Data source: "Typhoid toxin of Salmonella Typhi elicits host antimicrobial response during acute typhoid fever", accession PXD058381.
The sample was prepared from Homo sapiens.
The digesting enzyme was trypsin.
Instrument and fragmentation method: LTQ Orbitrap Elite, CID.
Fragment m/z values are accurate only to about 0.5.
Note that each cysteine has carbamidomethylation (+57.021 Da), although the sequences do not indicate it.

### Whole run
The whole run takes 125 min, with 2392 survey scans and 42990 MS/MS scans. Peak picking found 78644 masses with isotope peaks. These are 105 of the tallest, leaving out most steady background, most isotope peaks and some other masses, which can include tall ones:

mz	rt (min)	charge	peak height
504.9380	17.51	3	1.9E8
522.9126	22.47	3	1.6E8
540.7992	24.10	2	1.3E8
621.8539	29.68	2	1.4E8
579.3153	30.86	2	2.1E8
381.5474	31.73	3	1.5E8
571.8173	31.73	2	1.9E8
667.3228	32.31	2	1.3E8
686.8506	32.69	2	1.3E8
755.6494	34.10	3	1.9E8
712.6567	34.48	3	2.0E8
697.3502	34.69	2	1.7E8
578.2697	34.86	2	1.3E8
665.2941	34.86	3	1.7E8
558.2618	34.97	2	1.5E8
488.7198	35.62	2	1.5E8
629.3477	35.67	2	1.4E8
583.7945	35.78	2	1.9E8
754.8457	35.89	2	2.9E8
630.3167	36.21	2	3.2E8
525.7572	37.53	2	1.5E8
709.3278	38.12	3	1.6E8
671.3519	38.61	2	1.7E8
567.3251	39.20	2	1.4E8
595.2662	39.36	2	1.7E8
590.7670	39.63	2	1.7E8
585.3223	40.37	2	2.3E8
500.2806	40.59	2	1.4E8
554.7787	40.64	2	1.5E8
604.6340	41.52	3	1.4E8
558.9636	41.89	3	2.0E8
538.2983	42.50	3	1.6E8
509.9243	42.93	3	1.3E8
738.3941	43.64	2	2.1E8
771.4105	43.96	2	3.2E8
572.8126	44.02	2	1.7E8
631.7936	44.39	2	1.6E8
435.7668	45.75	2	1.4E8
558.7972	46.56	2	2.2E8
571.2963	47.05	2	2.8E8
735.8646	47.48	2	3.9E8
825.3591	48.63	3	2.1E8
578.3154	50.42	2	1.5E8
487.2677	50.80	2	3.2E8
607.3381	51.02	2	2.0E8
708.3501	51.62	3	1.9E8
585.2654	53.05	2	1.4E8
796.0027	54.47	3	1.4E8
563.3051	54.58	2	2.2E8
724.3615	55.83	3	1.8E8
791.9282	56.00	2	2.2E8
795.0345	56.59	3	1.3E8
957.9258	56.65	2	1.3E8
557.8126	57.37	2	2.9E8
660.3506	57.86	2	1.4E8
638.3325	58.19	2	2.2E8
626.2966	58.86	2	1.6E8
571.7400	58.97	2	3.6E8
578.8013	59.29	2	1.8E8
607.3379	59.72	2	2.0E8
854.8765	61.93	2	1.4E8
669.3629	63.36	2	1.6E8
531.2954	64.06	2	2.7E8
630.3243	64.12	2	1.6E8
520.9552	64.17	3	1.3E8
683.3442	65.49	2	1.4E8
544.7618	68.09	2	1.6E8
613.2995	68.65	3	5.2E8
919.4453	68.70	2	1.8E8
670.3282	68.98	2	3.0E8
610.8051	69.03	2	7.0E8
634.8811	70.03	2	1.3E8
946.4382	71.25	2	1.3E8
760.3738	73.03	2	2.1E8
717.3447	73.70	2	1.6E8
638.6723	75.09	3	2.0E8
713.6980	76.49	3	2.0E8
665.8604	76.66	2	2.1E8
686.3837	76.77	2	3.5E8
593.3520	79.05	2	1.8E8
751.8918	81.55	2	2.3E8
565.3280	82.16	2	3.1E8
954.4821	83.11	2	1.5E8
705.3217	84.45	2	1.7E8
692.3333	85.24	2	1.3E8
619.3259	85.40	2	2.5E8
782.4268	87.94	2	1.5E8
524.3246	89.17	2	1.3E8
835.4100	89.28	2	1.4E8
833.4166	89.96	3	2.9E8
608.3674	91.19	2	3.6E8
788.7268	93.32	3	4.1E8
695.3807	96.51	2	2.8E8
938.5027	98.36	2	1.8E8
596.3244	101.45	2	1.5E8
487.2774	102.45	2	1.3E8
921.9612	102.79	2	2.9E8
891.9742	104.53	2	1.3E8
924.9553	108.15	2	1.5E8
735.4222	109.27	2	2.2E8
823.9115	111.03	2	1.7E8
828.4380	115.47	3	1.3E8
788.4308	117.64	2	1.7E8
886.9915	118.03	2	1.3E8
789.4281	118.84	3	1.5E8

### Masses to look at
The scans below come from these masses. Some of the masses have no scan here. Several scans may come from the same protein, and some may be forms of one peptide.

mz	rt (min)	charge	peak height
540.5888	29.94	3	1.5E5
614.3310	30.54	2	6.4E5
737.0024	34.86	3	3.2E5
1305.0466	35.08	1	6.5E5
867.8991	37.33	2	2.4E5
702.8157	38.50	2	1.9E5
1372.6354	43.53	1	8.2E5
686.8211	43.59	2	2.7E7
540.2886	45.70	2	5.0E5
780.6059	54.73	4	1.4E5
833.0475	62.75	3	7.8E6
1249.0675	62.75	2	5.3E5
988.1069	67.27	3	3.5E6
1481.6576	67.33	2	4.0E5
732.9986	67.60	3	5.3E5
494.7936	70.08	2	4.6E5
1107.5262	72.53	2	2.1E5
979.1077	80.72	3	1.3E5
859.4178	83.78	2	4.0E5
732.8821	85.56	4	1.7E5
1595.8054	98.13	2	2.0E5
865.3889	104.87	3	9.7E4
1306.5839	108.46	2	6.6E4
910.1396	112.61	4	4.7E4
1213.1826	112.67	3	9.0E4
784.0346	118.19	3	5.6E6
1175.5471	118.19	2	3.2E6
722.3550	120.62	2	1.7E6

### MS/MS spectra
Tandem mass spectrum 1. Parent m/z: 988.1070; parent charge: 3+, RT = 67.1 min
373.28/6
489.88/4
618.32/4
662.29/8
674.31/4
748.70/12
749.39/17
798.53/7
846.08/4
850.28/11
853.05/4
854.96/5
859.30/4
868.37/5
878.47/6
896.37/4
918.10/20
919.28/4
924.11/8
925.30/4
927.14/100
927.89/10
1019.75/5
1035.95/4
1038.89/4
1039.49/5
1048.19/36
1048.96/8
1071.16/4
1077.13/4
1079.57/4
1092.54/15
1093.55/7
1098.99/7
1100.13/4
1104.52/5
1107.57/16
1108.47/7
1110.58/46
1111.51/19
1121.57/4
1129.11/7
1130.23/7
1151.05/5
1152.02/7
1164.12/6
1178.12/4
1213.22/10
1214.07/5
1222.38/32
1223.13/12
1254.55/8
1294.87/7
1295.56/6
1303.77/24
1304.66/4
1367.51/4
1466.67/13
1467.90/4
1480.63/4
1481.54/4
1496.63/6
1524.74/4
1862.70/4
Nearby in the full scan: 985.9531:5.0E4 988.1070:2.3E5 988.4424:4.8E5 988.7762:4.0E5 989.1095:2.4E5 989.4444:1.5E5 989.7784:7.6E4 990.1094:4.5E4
Suggested sequence: SVAVYGQYGGQPCVGNAFETQSCEPTR (0.99)
Source protein: Complement component C7 (C7, P10643)
Fragment assignments:
  373.28 y3
  662.29 y5
  749.39 y6
  489.88 y8^2
  1254.55 y10
  1496.63 y13
  748.70 y13^2
  798.53 y14^2
  878.47 y15^2
  927.14 y16^2
  1019.75 y18^2
  1048.19 y19^2
  1222.38 y22^2
  1303.77 y23^2
  868.37 b8
  1110.58 b11
  1367.51 b13
  1466.67 b14
  854.96 b17^2
  1151.05 b22^2
  1295.56 b24^2
  859.30 y7-H2O
  918.10 y16-H2O^2
  1213.22 y22-H2O^2
  1092.54 b11-H2O
  846.08 b17-H2O^2
  1107.57 y9 or b21^2
  1111.51 b11+i

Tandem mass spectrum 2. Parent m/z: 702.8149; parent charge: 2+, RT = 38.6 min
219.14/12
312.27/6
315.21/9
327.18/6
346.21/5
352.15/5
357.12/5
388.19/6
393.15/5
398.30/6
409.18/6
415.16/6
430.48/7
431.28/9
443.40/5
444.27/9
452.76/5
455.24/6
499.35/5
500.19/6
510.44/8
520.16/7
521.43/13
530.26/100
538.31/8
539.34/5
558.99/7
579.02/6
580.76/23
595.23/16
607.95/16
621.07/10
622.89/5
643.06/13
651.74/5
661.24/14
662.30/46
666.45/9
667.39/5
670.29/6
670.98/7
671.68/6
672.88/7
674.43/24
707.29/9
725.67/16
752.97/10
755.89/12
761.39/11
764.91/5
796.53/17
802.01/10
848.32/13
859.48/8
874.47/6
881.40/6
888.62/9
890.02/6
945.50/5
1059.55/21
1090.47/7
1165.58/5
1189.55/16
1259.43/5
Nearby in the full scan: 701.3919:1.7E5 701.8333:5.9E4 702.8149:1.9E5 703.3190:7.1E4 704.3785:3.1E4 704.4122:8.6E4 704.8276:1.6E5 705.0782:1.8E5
Suggested sequence: EDTPNSVW(diox)EPAK (0.90)
Source protein: Complement C1s subcomponent (C1S, P09871)
Fragment assignments:
  315.21 y3
  444.27 y4
  662.30 y5
  761.39 y6
  848.32 y7
  1059.55 y9
  530.26 y9^2
  580.76 y10^2
  346.21 b3
  1090.47 b9
  945.50 y8-NH3
  521.43 y9-H2O^2
  415.16 a4

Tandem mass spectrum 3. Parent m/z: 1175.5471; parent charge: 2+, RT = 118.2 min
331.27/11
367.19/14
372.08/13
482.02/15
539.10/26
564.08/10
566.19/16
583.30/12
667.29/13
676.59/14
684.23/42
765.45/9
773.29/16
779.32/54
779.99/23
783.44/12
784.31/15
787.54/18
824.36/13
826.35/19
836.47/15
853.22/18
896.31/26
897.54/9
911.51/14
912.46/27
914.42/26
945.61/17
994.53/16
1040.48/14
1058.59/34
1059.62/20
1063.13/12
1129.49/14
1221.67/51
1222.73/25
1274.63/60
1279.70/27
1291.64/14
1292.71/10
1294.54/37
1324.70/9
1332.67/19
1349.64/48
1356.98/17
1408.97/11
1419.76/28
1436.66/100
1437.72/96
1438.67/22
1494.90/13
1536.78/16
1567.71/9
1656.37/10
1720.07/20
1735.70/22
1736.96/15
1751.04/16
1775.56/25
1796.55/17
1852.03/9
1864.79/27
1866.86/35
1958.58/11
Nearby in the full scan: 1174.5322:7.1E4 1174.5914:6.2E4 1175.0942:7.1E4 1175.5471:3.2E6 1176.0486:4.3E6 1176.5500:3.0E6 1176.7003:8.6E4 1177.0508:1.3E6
Suggested sequence: EPCVESLVSQYFQTVTDYGK (0.99)
Source protein: Apolipoprotein A-II (APOA2, P02652)
Fragment assignments:
  367.19 y3
  482.02 y4
  583.30 y5
  783.44 y7
  911.51 y8
  1058.59 y9
  1221.67 y10
  1349.64 y11
  1436.66 y12
  1735.70 y15
  1864.79 y16
  914.42 b8
  1129.49 b10
  1567.71 b13
  566.19 y5-NH3
  765.45 y7-H2O
  1040.48 y9-H2O
  1332.67 y11-NH3
  684.23 b6-H2O
  896.31 b8-H2O
  1274.63 b11-H2O
  1059.62 y9+i
  1222.73 y10+i
  1437.72 y12+i

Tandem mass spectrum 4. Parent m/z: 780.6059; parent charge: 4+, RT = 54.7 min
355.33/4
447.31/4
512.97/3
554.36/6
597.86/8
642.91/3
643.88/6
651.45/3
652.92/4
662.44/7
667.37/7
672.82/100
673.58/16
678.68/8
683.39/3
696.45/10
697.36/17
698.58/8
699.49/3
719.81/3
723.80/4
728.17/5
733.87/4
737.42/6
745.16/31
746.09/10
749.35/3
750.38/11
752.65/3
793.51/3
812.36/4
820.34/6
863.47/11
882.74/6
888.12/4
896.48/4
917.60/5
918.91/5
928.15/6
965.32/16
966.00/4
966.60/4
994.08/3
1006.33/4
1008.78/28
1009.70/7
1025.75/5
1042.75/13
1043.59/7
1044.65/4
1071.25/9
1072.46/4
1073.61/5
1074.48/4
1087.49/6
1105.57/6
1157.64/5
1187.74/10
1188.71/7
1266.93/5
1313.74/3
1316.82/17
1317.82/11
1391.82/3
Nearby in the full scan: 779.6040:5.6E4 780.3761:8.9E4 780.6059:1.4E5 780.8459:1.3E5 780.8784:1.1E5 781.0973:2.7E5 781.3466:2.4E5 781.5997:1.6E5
Suggested sequence: RSVAVYGQYGGQPCVGNAFETQSCEPTR as its M+1 isotope (0.40)
Source protein: Complement component C7 (C7, P10643), if the peptide is right
Fragment assignments:
  662.44 y5
  749.35 y6
  1071.25 b20^2

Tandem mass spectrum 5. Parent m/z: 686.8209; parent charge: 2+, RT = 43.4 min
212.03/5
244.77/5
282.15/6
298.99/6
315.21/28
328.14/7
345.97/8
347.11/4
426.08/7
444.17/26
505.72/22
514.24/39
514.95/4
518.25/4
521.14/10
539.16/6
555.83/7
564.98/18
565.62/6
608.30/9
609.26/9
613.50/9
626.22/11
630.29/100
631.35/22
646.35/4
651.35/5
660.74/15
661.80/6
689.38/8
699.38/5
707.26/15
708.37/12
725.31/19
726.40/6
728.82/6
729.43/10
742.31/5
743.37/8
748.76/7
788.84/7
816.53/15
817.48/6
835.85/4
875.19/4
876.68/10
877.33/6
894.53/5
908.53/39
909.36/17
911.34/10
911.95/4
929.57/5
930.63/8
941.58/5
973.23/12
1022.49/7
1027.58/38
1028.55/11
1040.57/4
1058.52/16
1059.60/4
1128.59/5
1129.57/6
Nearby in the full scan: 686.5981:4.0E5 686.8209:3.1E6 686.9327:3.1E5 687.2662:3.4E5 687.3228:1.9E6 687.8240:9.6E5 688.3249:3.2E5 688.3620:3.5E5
Against scan 2, this peptide measures about 31.99 Da lighter. Shared peaks include that scan's y3 and y4. Moved by the same mass: that scan's b9 to 1058.52, y5 to 630.29, y6 to 729.43, y7 to 816.53, y9 to 1027.58.
Suggested sequence: EDTPNSVWEPAK (0.99)
Source protein: Complement C1s subcomponent (C1S, P09871)
Fragment assignments:
  315.21 y3
  444.17 y4
  630.29 y5
  729.43 y6
  816.53 y7
  930.63 y8
  1027.58 y9
  514.24 y9^2
  1128.59 y10
  564.98 y10^2
  743.37 b7
  929.57 b8
  1058.52 b9
  328.14 b3-H2O
  539.16 b5-H2O
  626.22 b6-H2O
  725.31 b7-H2O
  911.34 b8-H2O
  1040.57 b9-H2O
  631.35 y5+i
  817.48 y7+i
  1028.55 y9+i
  1059.60 b9+i

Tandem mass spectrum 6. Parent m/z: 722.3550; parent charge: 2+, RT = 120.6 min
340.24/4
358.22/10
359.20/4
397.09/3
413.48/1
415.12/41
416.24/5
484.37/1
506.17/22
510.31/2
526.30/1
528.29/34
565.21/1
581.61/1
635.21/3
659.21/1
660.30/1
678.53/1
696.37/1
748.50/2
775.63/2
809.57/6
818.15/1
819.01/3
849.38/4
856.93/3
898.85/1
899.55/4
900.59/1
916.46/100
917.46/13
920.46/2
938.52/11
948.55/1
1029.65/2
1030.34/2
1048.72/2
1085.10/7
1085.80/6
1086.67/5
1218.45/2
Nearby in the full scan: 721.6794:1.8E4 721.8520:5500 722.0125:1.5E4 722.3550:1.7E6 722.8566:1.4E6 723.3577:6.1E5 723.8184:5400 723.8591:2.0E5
Suggested sequence: LTTVIPPSEEQTE (0.80)
Source protein: Cilia- and flagella-associated protein 74 (CFAP74, Q9C0B2), if the peptide is right
Fragment assignments:
  506.17 y4
  635.21 y5
  916.46 y8
  1029.65 y9
  415.12 b4
  528.29 b5
  809.57 b8
  938.52 b9
  397.09 b4-H2O
  920.46 b9-H2O
  416.24 b4+i
  917.46 y8+i

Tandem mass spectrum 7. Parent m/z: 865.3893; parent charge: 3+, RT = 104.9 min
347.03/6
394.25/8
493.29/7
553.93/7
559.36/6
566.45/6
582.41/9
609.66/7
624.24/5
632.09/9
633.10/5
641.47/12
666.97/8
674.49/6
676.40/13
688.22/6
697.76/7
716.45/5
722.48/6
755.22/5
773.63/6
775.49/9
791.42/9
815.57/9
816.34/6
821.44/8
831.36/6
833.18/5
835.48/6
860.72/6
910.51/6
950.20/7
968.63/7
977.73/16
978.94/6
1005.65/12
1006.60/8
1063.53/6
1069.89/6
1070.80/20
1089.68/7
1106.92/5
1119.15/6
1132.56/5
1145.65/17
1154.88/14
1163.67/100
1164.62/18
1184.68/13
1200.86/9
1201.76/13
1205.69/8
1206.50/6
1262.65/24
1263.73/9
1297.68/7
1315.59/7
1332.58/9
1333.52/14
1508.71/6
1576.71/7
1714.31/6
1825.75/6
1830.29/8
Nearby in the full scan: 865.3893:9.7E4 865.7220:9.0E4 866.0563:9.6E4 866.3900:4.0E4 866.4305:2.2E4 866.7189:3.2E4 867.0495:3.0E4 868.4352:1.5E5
Suggested sequence: LLNNWDVCADMVGTFT(-h2o)DTEDPAK (0.50); else LLNNWDVCADMVGT(-h2o)FTDTEDPAK (0.25); else LLNNWDVCADMVGTFTD(-h2o)TEDPAK (0.05)
Too few site-determining ions to place the modification firmly.
Source protein: Retinol-binding protein 4 (RBP4, P02753), if the peptide is right
Fragment assignments (first sequence):
  559.36 y5
  775.49 y7
  1005.65 y9
  553.93 y10^2
  1163.67 y11
  582.41 y11^2
  1262.65 y12
  632.09 y12^2
  697.76 y13^2
  1508.71 y14
  755.22 y14^2
  977.73 y18^2
  1070.80 y19^2
  641.47 b5
  1201.76 b10
  1332.58 b11
  666.97 b11^2
  716.45 b12^2
  910.51 b16^2
  1089.68 y10-NH3
  1145.65 y11-H2O
  1184.68 y21^2 or b10-NH3
  1006.60 y9+i
  1164.62 y11+i
  1263.73 y12+i

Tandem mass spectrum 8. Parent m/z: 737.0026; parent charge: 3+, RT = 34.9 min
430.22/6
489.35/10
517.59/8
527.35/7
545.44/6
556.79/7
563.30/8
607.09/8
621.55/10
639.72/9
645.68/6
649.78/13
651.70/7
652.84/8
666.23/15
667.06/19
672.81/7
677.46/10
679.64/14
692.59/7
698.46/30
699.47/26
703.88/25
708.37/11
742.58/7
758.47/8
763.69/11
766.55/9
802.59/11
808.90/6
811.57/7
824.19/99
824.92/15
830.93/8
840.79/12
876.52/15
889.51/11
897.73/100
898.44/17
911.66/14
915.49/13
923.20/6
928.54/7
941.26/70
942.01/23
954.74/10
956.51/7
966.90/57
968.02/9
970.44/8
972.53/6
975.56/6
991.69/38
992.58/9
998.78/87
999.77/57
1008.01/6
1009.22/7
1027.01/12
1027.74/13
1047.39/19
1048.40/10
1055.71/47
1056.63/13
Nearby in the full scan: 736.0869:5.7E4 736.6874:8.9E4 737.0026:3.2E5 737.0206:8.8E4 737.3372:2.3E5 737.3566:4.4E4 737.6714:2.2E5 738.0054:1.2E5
Suggested sequence: VGATSFYSTCQSNGKWSNSK (0.90)
Source protein: Complement C1s subcomponent (C1S, P09871)
Fragment assignments:
  742.58 y13^2
  824.19 y14^2
  897.73 y15^2
  941.26 y16^2
  991.69 y17^2
  1027.01 y18^2
  1055.71 y19^2
  563.30 b6
  708.37 b7-H2O

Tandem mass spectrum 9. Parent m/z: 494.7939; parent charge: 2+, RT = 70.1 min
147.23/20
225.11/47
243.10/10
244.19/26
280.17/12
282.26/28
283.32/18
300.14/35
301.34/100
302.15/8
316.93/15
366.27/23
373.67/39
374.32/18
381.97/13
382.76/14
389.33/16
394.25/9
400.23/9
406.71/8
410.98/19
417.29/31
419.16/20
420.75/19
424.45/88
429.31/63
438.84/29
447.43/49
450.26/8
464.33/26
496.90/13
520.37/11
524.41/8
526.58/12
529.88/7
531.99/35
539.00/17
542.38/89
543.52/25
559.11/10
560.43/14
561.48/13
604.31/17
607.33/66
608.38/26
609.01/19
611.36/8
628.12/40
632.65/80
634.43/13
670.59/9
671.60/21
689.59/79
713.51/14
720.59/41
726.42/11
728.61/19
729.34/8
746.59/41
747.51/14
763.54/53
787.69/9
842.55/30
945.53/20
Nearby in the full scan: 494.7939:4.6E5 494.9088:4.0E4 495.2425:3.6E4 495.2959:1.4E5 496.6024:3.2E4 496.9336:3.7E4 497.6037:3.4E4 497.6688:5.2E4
Suggested sequence: (fo)-ITGFLKPGK (0.90)
Source protein: Lipopolysaccharide-binding protein (LBP, P18428)
Fragment assignments:
  147.23 y1
  301.34 y3
  429.31 y4
  542.38 y5
  689.59 y6
  746.59 y7
  424.45 y8^2
  243.10 b2
  300.14 b3
  447.43 b4
  560.43 b5
  842.55 b8
  729.34 y7-NH3
  225.11 b2-H2O
  282.26 b3-H2O
  670.59 b6-H2O
  543.52 y5+i
  747.51 y7+i

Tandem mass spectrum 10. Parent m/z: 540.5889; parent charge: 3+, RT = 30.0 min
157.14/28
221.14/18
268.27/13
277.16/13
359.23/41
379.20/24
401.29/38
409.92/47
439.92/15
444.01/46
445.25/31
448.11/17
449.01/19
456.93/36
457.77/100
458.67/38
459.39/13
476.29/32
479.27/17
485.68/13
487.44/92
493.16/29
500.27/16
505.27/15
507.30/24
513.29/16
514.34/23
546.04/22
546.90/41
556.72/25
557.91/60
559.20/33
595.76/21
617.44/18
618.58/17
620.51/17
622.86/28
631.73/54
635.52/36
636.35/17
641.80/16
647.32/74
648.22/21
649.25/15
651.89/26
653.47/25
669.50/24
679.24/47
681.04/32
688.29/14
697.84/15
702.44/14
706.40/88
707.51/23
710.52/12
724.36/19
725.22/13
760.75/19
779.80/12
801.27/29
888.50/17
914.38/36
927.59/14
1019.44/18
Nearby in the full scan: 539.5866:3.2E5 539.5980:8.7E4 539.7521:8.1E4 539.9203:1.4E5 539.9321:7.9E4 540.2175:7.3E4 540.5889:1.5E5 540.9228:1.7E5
Suggested sequence: ESS(-h2o)SHHPGIAEFPSR (0.35); else ESSS(-h2o)HHPGIAEFPSR (0.30); else E(-h2o)SSSHHPGIAEFPSR (0.05)
Too few site-determining ions to place the modification firmly.
Source protein: Fibrinogen alpha chain (FGA, P02671), if the peptide is right
Fragment assignments (first sequence):
  359.23 y3
  635.52 y5
  706.40 y6
  487.44 y9^2
  702.44 y13^2
  647.32 b6
  801.27 b8
  401.29 b8^2
  914.38 b9
  457.77 b9^2
  557.91 b11^2
  631.73 b12^2
  157.14 y1-H2O
  493.16 b10^2 or b5-NH3
  636.35 y5+i
  648.22 b6+i
  707.51 y6+i

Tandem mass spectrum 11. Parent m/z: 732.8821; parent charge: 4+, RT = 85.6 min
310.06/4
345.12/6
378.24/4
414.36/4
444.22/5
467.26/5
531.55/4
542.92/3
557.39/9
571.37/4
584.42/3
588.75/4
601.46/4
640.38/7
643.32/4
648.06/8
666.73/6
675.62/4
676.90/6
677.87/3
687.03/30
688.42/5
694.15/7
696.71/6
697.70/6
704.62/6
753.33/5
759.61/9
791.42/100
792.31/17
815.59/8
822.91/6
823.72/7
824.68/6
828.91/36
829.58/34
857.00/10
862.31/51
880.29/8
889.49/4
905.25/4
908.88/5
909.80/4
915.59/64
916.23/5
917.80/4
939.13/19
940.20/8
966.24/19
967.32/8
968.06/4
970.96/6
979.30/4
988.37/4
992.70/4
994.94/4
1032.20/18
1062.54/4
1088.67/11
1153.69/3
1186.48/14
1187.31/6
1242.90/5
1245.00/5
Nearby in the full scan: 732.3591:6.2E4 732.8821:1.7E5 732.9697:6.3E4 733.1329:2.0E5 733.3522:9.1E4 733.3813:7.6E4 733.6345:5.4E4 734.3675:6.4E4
Suggested sequence: IACVLPVLMDGIQSHPQ(deam)KPFYTVGEK (0.65); else IACVLPVLMDGIQ(deam)SHPQKPFYTVGEK (0.25)
Too few site-determining ions to place the modification firmly.
Source protein: Complement component C7 (C7, P10643)
Fragment assignments (first sequence):
  648.06 y11^2
  880.29 y15^2
  966.24 y17^2
  1032.20 y18^2
  1088.67 y19^2
  1186.48 y21^2
  791.42 y21^3
  829.58 y22^3
  862.31 y23^3
  915.59 y24^3
  939.13 y25^3
  345.12 b3
  444.22 b4
  557.39 b5

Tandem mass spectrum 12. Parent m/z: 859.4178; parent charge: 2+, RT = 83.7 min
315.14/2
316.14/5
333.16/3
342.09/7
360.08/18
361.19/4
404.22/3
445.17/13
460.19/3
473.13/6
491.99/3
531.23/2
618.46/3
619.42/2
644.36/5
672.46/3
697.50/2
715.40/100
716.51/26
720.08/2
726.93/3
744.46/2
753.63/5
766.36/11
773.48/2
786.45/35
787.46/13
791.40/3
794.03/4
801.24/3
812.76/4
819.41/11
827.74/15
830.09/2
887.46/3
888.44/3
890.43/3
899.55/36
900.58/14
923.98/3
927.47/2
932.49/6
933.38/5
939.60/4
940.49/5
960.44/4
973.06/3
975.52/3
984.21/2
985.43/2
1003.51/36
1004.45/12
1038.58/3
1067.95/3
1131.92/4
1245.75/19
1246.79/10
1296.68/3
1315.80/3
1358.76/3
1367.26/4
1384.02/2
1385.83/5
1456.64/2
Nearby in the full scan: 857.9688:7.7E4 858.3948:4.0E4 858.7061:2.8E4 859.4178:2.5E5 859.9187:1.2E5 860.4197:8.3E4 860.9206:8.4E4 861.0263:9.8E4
Suggested sequence: not identified

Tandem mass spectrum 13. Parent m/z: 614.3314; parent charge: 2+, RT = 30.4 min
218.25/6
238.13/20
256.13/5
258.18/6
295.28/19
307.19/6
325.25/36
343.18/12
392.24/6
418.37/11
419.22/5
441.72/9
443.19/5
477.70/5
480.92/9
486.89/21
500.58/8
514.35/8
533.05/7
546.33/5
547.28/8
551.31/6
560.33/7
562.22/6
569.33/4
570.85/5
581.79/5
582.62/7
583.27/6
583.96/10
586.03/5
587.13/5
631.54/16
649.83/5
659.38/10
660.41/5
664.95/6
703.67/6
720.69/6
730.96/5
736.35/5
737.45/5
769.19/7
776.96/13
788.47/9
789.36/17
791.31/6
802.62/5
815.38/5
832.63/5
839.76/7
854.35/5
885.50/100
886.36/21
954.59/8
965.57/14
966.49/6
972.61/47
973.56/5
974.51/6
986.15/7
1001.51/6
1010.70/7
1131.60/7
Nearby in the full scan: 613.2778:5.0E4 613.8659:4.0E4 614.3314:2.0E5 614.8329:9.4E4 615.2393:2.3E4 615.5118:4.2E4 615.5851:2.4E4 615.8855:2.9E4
Suggested sequence: (fo)-VKSPELQAEAK (0.75); else VK(fo)SPELQAEAK (0.15)
Too few site-determining ions to place the modification firmly.
Source protein: Apolipoprotein A-II (APOA2, P02652)
Fragment assignments (first sequence):
  218.25 y2
  418.37 y4
  546.33 y5
  659.38 y6
  788.47 y7
  885.50 y8
  972.61 y9
  486.89 y9^2
  256.13 b2
  343.18 b3
  569.33 b5
  1010.70 b9
  954.59 y9-H2O
  238.13 b2-H2O
  325.25 b3-H2O
  551.31 b5-H2O
  660.41 y6+i
  886.36 y8+i
  973.56 y9+i

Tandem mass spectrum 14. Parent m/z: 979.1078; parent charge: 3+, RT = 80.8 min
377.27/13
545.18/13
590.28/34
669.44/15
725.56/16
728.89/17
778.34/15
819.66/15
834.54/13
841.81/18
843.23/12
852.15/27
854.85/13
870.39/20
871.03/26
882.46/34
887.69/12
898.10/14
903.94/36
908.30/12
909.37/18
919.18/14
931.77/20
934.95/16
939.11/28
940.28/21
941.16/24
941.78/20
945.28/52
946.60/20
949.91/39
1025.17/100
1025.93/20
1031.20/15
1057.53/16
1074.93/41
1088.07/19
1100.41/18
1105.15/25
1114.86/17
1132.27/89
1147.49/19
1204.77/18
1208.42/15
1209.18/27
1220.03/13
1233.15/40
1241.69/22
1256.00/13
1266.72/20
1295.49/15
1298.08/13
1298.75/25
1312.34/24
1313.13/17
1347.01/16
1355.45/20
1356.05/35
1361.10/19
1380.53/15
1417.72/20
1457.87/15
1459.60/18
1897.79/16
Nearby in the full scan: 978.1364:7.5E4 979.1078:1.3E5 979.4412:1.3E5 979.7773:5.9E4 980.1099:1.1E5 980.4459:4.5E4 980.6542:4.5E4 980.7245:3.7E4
Suggested sequence: LLNNW(diox)DVCADM(ox)VGTFTDTEDPAKFK (0.85)
Source protein: Retinol-binding protein 4 (RBP4, P02753)
Fragment assignments:
  590.28 y5
  834.54 y7
  1298.75 y11
  728.89 y13^2
  778.34 y14^2
  852.15 y15^2
  909.37 y16^2
  945.28 y17^2
  1025.17 y18^2
  1074.93 y19^2
  1132.27 y20^2
  1298.08 y22^2
  1355.45 y23^2
  903.94 y23^3
  1380.53 b11
  819.66 b14^2
  870.39 b7-NH3
  1100.41 b9-H2O

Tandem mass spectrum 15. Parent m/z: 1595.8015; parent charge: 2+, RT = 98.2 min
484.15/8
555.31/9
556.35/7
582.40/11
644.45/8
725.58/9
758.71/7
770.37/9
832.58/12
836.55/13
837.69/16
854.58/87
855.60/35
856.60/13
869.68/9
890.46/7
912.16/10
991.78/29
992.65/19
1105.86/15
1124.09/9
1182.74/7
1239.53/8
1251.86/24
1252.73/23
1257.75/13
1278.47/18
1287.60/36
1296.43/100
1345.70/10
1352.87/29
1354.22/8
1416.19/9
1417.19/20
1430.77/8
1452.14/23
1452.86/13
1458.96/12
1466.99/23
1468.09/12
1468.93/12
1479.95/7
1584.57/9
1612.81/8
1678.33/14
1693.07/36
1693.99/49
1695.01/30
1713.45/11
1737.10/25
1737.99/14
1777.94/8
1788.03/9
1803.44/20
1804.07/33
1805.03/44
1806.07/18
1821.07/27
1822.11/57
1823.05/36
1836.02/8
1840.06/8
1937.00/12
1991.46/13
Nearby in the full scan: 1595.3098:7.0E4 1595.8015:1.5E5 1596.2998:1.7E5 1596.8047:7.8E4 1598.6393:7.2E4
Suggested sequence: GTEAAAVPEVELSDQPEN(deam)TFLHPIIQIDR (0.55); else GTEAAAVPEVELSDQPENTFLHPIIQ(deam)IDR (0.25); else GTEAAAVPEVELSDQ(deam)PENTFLHPIIQIDR (0.10)
Too few site-determining ions to place the modification firmly.
Source protein: Thyroxine-binding globulin (SERPINA7, P05543)
Fragment assignments (first sequence):
  644.45 y5
  854.58 y7
  991.78 y8
  1251.86 y10
  1352.87 y11
  1693.99 y14
  1822.11 y15
  1937.00 y16
  1296.43 y22^2
  1345.70 y23^2
  836.55 y7-H2O
  1804.07 y15-H2O
  1805.03 y15-NH3
  582.40 b7-H2O
  1479.95 b15-H2O
  855.60 y7+i
  992.65 y8+i
  1252.73 y10+i
  1695.01 y14+i
  1806.07 y15-NH3+i
  1823.05 y15+i

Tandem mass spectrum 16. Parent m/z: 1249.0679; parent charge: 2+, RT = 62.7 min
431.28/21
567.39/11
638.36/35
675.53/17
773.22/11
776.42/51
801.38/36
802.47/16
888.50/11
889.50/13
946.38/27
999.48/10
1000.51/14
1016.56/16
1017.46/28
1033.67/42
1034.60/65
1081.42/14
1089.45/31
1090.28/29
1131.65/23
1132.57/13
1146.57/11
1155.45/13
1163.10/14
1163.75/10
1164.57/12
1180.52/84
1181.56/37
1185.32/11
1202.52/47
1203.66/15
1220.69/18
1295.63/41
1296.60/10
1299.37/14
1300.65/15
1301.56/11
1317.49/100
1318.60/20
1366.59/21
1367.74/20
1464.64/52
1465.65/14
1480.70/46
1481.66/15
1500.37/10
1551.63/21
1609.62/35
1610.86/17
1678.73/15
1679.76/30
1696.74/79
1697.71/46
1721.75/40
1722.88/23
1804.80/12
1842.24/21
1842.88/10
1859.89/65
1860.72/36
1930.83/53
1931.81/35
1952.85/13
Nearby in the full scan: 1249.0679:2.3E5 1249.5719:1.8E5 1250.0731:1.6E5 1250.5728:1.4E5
Suggested sequence: MGIQHAYSENADFSGLTEDNGLK (0.98)
Source protein: Thyroxine-binding globulin (SERPINA7, P05543)
Fragment assignments:
  431.28 y4
  776.42 y7
  889.50 y8
  946.38 y9
  1033.67 y10
  1180.52 y11
  1295.63 y12
  1366.59 y13
  1480.70 y14
  1609.62 y15
  1696.74 y16
  1859.89 y17
  1930.83 y18
  1034.60 y19^2
  567.39 b5
  638.36 b6
  801.38 b7
  888.50 b8
  1017.46 b9
  1131.65 b10
  1202.52 b11
  1317.49 b12
  1464.64 b13
  1551.63 b14
  1721.75 b16
  1016.56 y10-NH3
  1678.73 y16-H2O
  1679.76 y16-NH3
  1842.88 y17-NH3
  999.48 b9-H2O
  1000.51 b9-NH3
  1804.80 b17-H2O
  802.47 b7+i
  1132.57 b10+i
  1181.56 y11+i
  1203.66 b11+i
  1296.60 y12+i
  1318.60 b12+i
  1367.74 y13+i
  1465.65 b13+i
  1481.66 y14+i
  1697.71 y16+i
  1722.88 b16+i
  1860.72 y17+i
  1931.81 y18+i

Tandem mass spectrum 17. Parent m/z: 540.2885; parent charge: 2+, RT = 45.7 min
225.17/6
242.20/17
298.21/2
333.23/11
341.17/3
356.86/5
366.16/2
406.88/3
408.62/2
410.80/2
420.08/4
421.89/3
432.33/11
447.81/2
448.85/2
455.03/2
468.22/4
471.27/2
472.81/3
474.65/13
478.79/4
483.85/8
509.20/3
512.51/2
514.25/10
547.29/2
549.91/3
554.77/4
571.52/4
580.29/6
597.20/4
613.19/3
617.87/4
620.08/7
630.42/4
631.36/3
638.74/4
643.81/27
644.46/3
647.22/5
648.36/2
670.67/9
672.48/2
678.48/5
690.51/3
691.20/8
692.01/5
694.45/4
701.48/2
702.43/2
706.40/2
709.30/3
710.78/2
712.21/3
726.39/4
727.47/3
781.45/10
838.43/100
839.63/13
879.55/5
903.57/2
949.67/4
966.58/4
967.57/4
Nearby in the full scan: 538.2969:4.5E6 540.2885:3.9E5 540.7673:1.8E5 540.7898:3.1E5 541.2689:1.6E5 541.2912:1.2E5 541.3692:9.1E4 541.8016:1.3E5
Suggested sequence: LQGSFDVSVK (0.99)
Source protein: Lipopolysaccharide-binding protein (LBP, P18428)
Fragment assignments:
  333.23 y3
  432.33 y4
  694.45 y6
  781.45 y7
  838.43 y8
  966.58 y9
  483.85 y9^2
  242.20 b2
  648.36 b6
  225.17 b2-NH3
  630.42 b6-H2O
  839.63 y8+i

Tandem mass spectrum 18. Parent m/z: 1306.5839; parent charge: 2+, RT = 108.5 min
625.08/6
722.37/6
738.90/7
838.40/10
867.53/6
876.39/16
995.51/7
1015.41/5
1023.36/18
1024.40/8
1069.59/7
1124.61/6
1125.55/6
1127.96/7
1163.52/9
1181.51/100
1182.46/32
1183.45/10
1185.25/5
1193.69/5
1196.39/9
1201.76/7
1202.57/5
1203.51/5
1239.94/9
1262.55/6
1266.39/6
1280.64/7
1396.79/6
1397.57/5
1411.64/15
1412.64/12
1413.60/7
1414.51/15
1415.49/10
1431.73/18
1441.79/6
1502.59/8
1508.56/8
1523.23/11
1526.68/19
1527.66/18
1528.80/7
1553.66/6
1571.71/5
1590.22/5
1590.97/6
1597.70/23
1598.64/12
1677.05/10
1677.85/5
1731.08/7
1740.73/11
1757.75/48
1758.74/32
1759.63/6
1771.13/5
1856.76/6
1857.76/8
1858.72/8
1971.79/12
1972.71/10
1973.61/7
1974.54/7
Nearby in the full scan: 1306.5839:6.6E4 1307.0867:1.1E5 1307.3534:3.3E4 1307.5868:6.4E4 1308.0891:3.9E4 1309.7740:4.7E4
Suggested sequence: LLNNWDVCADMVGTFTDTEDPAK (0.99)
Source protein: Retinol-binding protein 4 (RBP4, P02753)
Fragment assignments:
  876.39 y8
  1023.36 y9
  1124.61 y10
  1181.51 y11
  1280.64 y12
  1411.64 y13
  1526.68 y14
  1597.70 y15
  1757.75 y16
  1856.76 y17
  1971.79 y18
  1193.69 y21^2
  1015.41 b8
  1431.73 b12
  1163.52 y11-H2O
  1262.55 y12-H2O
  1508.56 y14-H2O
  1740.73 y16-NH3
  838.40 b7-NH3
  1069.59 b9-NH3
  1414.51 b12-NH3
  1571.71 b14-H2O
  1024.40 y9+i
  1182.46 y11+i
  1412.64 y13+i
  1415.49 b12-NH3+i
  1527.66 y14+i
  1598.64 y15+i
  1758.74 y16+i
  1857.76 y17+i
  1972.71 y18+i

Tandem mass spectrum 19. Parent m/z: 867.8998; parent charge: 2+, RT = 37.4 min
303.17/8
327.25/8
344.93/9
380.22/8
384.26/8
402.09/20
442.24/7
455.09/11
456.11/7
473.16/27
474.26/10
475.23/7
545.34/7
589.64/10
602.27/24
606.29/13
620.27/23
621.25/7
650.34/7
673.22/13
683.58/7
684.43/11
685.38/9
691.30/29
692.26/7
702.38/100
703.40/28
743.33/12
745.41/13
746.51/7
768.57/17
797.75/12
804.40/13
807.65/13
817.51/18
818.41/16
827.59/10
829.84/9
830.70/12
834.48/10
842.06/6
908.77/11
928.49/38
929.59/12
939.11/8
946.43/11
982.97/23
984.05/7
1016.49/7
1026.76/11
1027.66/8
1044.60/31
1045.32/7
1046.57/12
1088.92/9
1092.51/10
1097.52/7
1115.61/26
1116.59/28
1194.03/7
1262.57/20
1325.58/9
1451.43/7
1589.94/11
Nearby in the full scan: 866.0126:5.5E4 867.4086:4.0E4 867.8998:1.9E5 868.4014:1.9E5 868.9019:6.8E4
Suggested sequence: (fo)-GDSGGAFAVQDPNDKTK (0.20); else GDS(fo)GGAFAVQDPNDKTK (0.15)
Too few site-determining ions to place the modification firmly.
Source protein: Complement C1s subcomponent (C1S, P09871), if the peptide is right
Fragment assignments (first sequence):
  702.38 y6
  817.51 y7
  1044.60 y9
  1115.61 y10
  1262.57 y11
  402.09 b5
  473.16 b6
  620.27 b7
  691.30 b8
  684.43 y6-H2O
  928.49 y8-NH3
  1097.52 y10-H2O
  327.25 b4-H2O
  384.26 b5-H2O
  455.09 b6-H2O
  602.27 b7-H2O
  673.22 b8-H2O
  1016.49 b11-NH3
  621.25 b7+i
  692.26 b8+i
  703.40 y6+i
  929.59 y8-NH3+i

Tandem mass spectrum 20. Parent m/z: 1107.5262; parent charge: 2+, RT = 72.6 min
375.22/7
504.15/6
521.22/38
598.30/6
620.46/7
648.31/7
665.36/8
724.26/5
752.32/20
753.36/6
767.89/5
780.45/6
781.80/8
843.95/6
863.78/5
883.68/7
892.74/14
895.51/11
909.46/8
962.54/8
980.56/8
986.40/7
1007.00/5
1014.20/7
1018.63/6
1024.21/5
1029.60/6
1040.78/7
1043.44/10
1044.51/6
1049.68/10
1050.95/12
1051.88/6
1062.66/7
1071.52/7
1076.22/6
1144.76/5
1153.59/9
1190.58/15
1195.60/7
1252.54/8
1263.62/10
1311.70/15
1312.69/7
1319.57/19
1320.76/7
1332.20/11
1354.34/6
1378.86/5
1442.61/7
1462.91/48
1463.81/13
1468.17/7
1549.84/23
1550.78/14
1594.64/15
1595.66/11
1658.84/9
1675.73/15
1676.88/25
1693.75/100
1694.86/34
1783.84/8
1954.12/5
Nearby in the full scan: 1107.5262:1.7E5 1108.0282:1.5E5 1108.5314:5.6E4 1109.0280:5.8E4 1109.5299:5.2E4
Suggested sequence: (fo)-SSNNPHSPIVEEFQVPYNK (0.70); else S(fo)SNNPHSPIVEEFQVPYNK (0.10); else SS(fo)NNPHSPIVEEFQVPYNK (0.05)
Too few site-determining ions to place the modification firmly.
Source protein: Complement C1s subcomponent (C1S, P09871)
Fragment assignments (first sequence):
  521.22 y4
  620.46 y5
  895.51 y7
  1153.59 y9
  1252.54 y10
  1462.91 y12
  1549.84 y13
  843.95 y14^2
  1783.84 y15
  892.74 y15^2
  665.36 b6
  752.32 b7
  962.54 b9
  1190.58 b11
  1319.57 b12
  1594.64 b14
  1693.75 b15
  1954.12 b17
  504.15 y4-NH3
  648.31 b6-NH3
  1043.44 b10-H2O
  1675.73 b15-H2O
  1676.88 b15-NH3
  724.26 a7
  753.36 b7+i
  1320.76 b12+i
  1463.81 y12+i
  1550.78 y13+i
  1595.66 b14+i
  1694.86 b15+i

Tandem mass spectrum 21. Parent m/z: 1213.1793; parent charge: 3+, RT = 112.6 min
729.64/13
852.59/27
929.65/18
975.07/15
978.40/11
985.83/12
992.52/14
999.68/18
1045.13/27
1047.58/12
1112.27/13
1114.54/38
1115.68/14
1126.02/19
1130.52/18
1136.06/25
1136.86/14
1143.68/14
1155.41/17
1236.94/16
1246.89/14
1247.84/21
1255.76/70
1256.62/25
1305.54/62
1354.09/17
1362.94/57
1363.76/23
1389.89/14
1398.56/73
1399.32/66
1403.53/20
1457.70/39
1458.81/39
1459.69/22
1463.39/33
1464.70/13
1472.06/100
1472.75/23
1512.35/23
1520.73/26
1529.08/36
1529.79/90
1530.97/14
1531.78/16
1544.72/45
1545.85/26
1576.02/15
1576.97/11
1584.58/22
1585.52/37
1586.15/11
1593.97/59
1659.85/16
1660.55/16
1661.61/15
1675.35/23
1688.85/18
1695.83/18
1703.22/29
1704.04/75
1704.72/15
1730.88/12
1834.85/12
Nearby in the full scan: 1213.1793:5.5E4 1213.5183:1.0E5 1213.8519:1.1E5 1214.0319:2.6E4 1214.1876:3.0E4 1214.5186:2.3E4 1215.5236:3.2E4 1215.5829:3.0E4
Suggested sequence: TMGYQDFADVVCYTQKADSPMDDFFQCVNGK (0.99)
Source protein: Complement factor I (CFI, P05156)
Fragment assignments:
  852.59 y7
  999.68 y8
  1114.54 y9
  1457.70 y12
  729.64 y12^2
  1544.72 y13
  1659.85 y14
  1730.88 y15
  1126.02 y19^2
  1255.76 y21^2
  1305.54 y22^2
  1362.94 y23^2
  1398.56 y24^2
  1472.06 y25^2
  1529.08 y26^2
  1703.22 y29^2
  1136.06 y29^3
  1047.58 b18^2
  1115.68 y9+i
  1458.81 y12+i
  1545.85 y13+i

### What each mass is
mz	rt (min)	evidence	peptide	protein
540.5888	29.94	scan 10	ESS(-h2o)SHHPGIAEFPSR (only a guess)	FGA, if the peptide is right
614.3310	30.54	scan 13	(fo)-VKSPELQAEAK (site uncertain)	APOA2
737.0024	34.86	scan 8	VGATSFYSTCQSNGKWSNSK	C1S
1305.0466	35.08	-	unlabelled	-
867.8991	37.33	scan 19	(fo)-GDSGGAFAVQDPNDKTK (only a guess)	C1S, if the peptide is right
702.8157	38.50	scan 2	EDTPNSVW(diox)EPAK	C1S
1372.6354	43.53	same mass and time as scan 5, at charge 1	EDTPNSVWEPAK	C1S
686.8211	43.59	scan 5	EDTPNSVWEPAK	C1S
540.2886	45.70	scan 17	LQGSFDVSVK	LBP
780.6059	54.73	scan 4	RSVAVYGQYGGQPCVGNAFETQSCEPTR as its M+1 isotope (only a guess)	C7, if the peptide is right
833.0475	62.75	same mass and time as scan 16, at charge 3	MGIQHAYSENADFSGLTEDNGLK	SERPINA7
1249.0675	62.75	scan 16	MGIQHAYSENADFSGLTEDNGLK	SERPINA7
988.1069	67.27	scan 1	SVAVYGQYGGQPCVGNAFETQSCEPTR	C7
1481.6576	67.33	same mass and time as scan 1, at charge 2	SVAVYGQYGGQPCVGNAFETQSCEPTR	C7
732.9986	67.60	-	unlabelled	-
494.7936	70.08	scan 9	(fo)-ITGFLKPGK	LBP
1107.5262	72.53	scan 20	(fo)-SSNNPHSPIVEEFQVPYNK (site uncertain)	C1S
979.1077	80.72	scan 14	LLNNW(diox)DVCADM(ox)VGTFTDTEDPAKFK	RBP4
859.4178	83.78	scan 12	unlabelled	-
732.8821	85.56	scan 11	IACVLPVLMDGIQSHPQ(deam)KPFYTVGEK (site uncertain)	C7
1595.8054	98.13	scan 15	GTEAAAVPEVELSDQPEN(deam)TFLHPIIQIDR (site uncertain)	SERPINA7
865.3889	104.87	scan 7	LLNNWDVCADMVGTFT(-h2o)DTEDPAK (only a guess)	RBP4, if the peptide is right
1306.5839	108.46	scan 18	LLNNWDVCADMVGTFTDTEDPAK	RBP4
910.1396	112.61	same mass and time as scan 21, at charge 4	TMGYQDFADVVCYTQKADSPMDDFFQCVNGK	CFI
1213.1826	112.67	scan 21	TMGYQDFADVVCYTQKADSPMDDFFQCVNGK	CFI
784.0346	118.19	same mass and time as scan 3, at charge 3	EPCVESLVSQYFQTVTDYGK	APOA2
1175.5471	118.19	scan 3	EPCVESLVSQYFQTVTDYGK	APOA2
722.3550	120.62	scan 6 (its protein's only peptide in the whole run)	LTTVIPPSEEQTE (uncertain)	CFAP74, if the peptide is right (rests on one peptide)

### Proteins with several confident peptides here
- Scans 1 and 11: 2 peptides of Complement component C7 (C7, P10643). These scans cover residues 51-77 and 629-654 of its 843 residues. Scan 4 may belong here too.
- Scans 2, 5, 8 and 20: 3 peptides of Complement C1s subcomponent (C1S, P09871). These scans cover residues 87-105, 297-308 and 332-351 of its 688 residues. Scan 19 may belong here too.
- Scans 3 and 13: 2 peptides of Apolipoprotein A-II (APOA2, P02652). These scans cover residues 27-46 and 52-62 of its 100 residues.
- Scans 9 and 17: 2 peptides of Lipopolysaccharide-binding protein (LBP, P18428). These scans cover residues 125-134 and 398-406 of its 481 residues.
- Scans 14 and 18: 2 peptides of Retinol-binding protein 4 (RBP4, P02753). These scans cover residues 81-105 of its 201 residues. Scan 7 may belong here too.
- Scans 15 and 16: 2 peptides of Thyroxine-binding globulin (SERPINA7, P05543). These scans cover residues 323-345 and 361-389 of its 415 residues.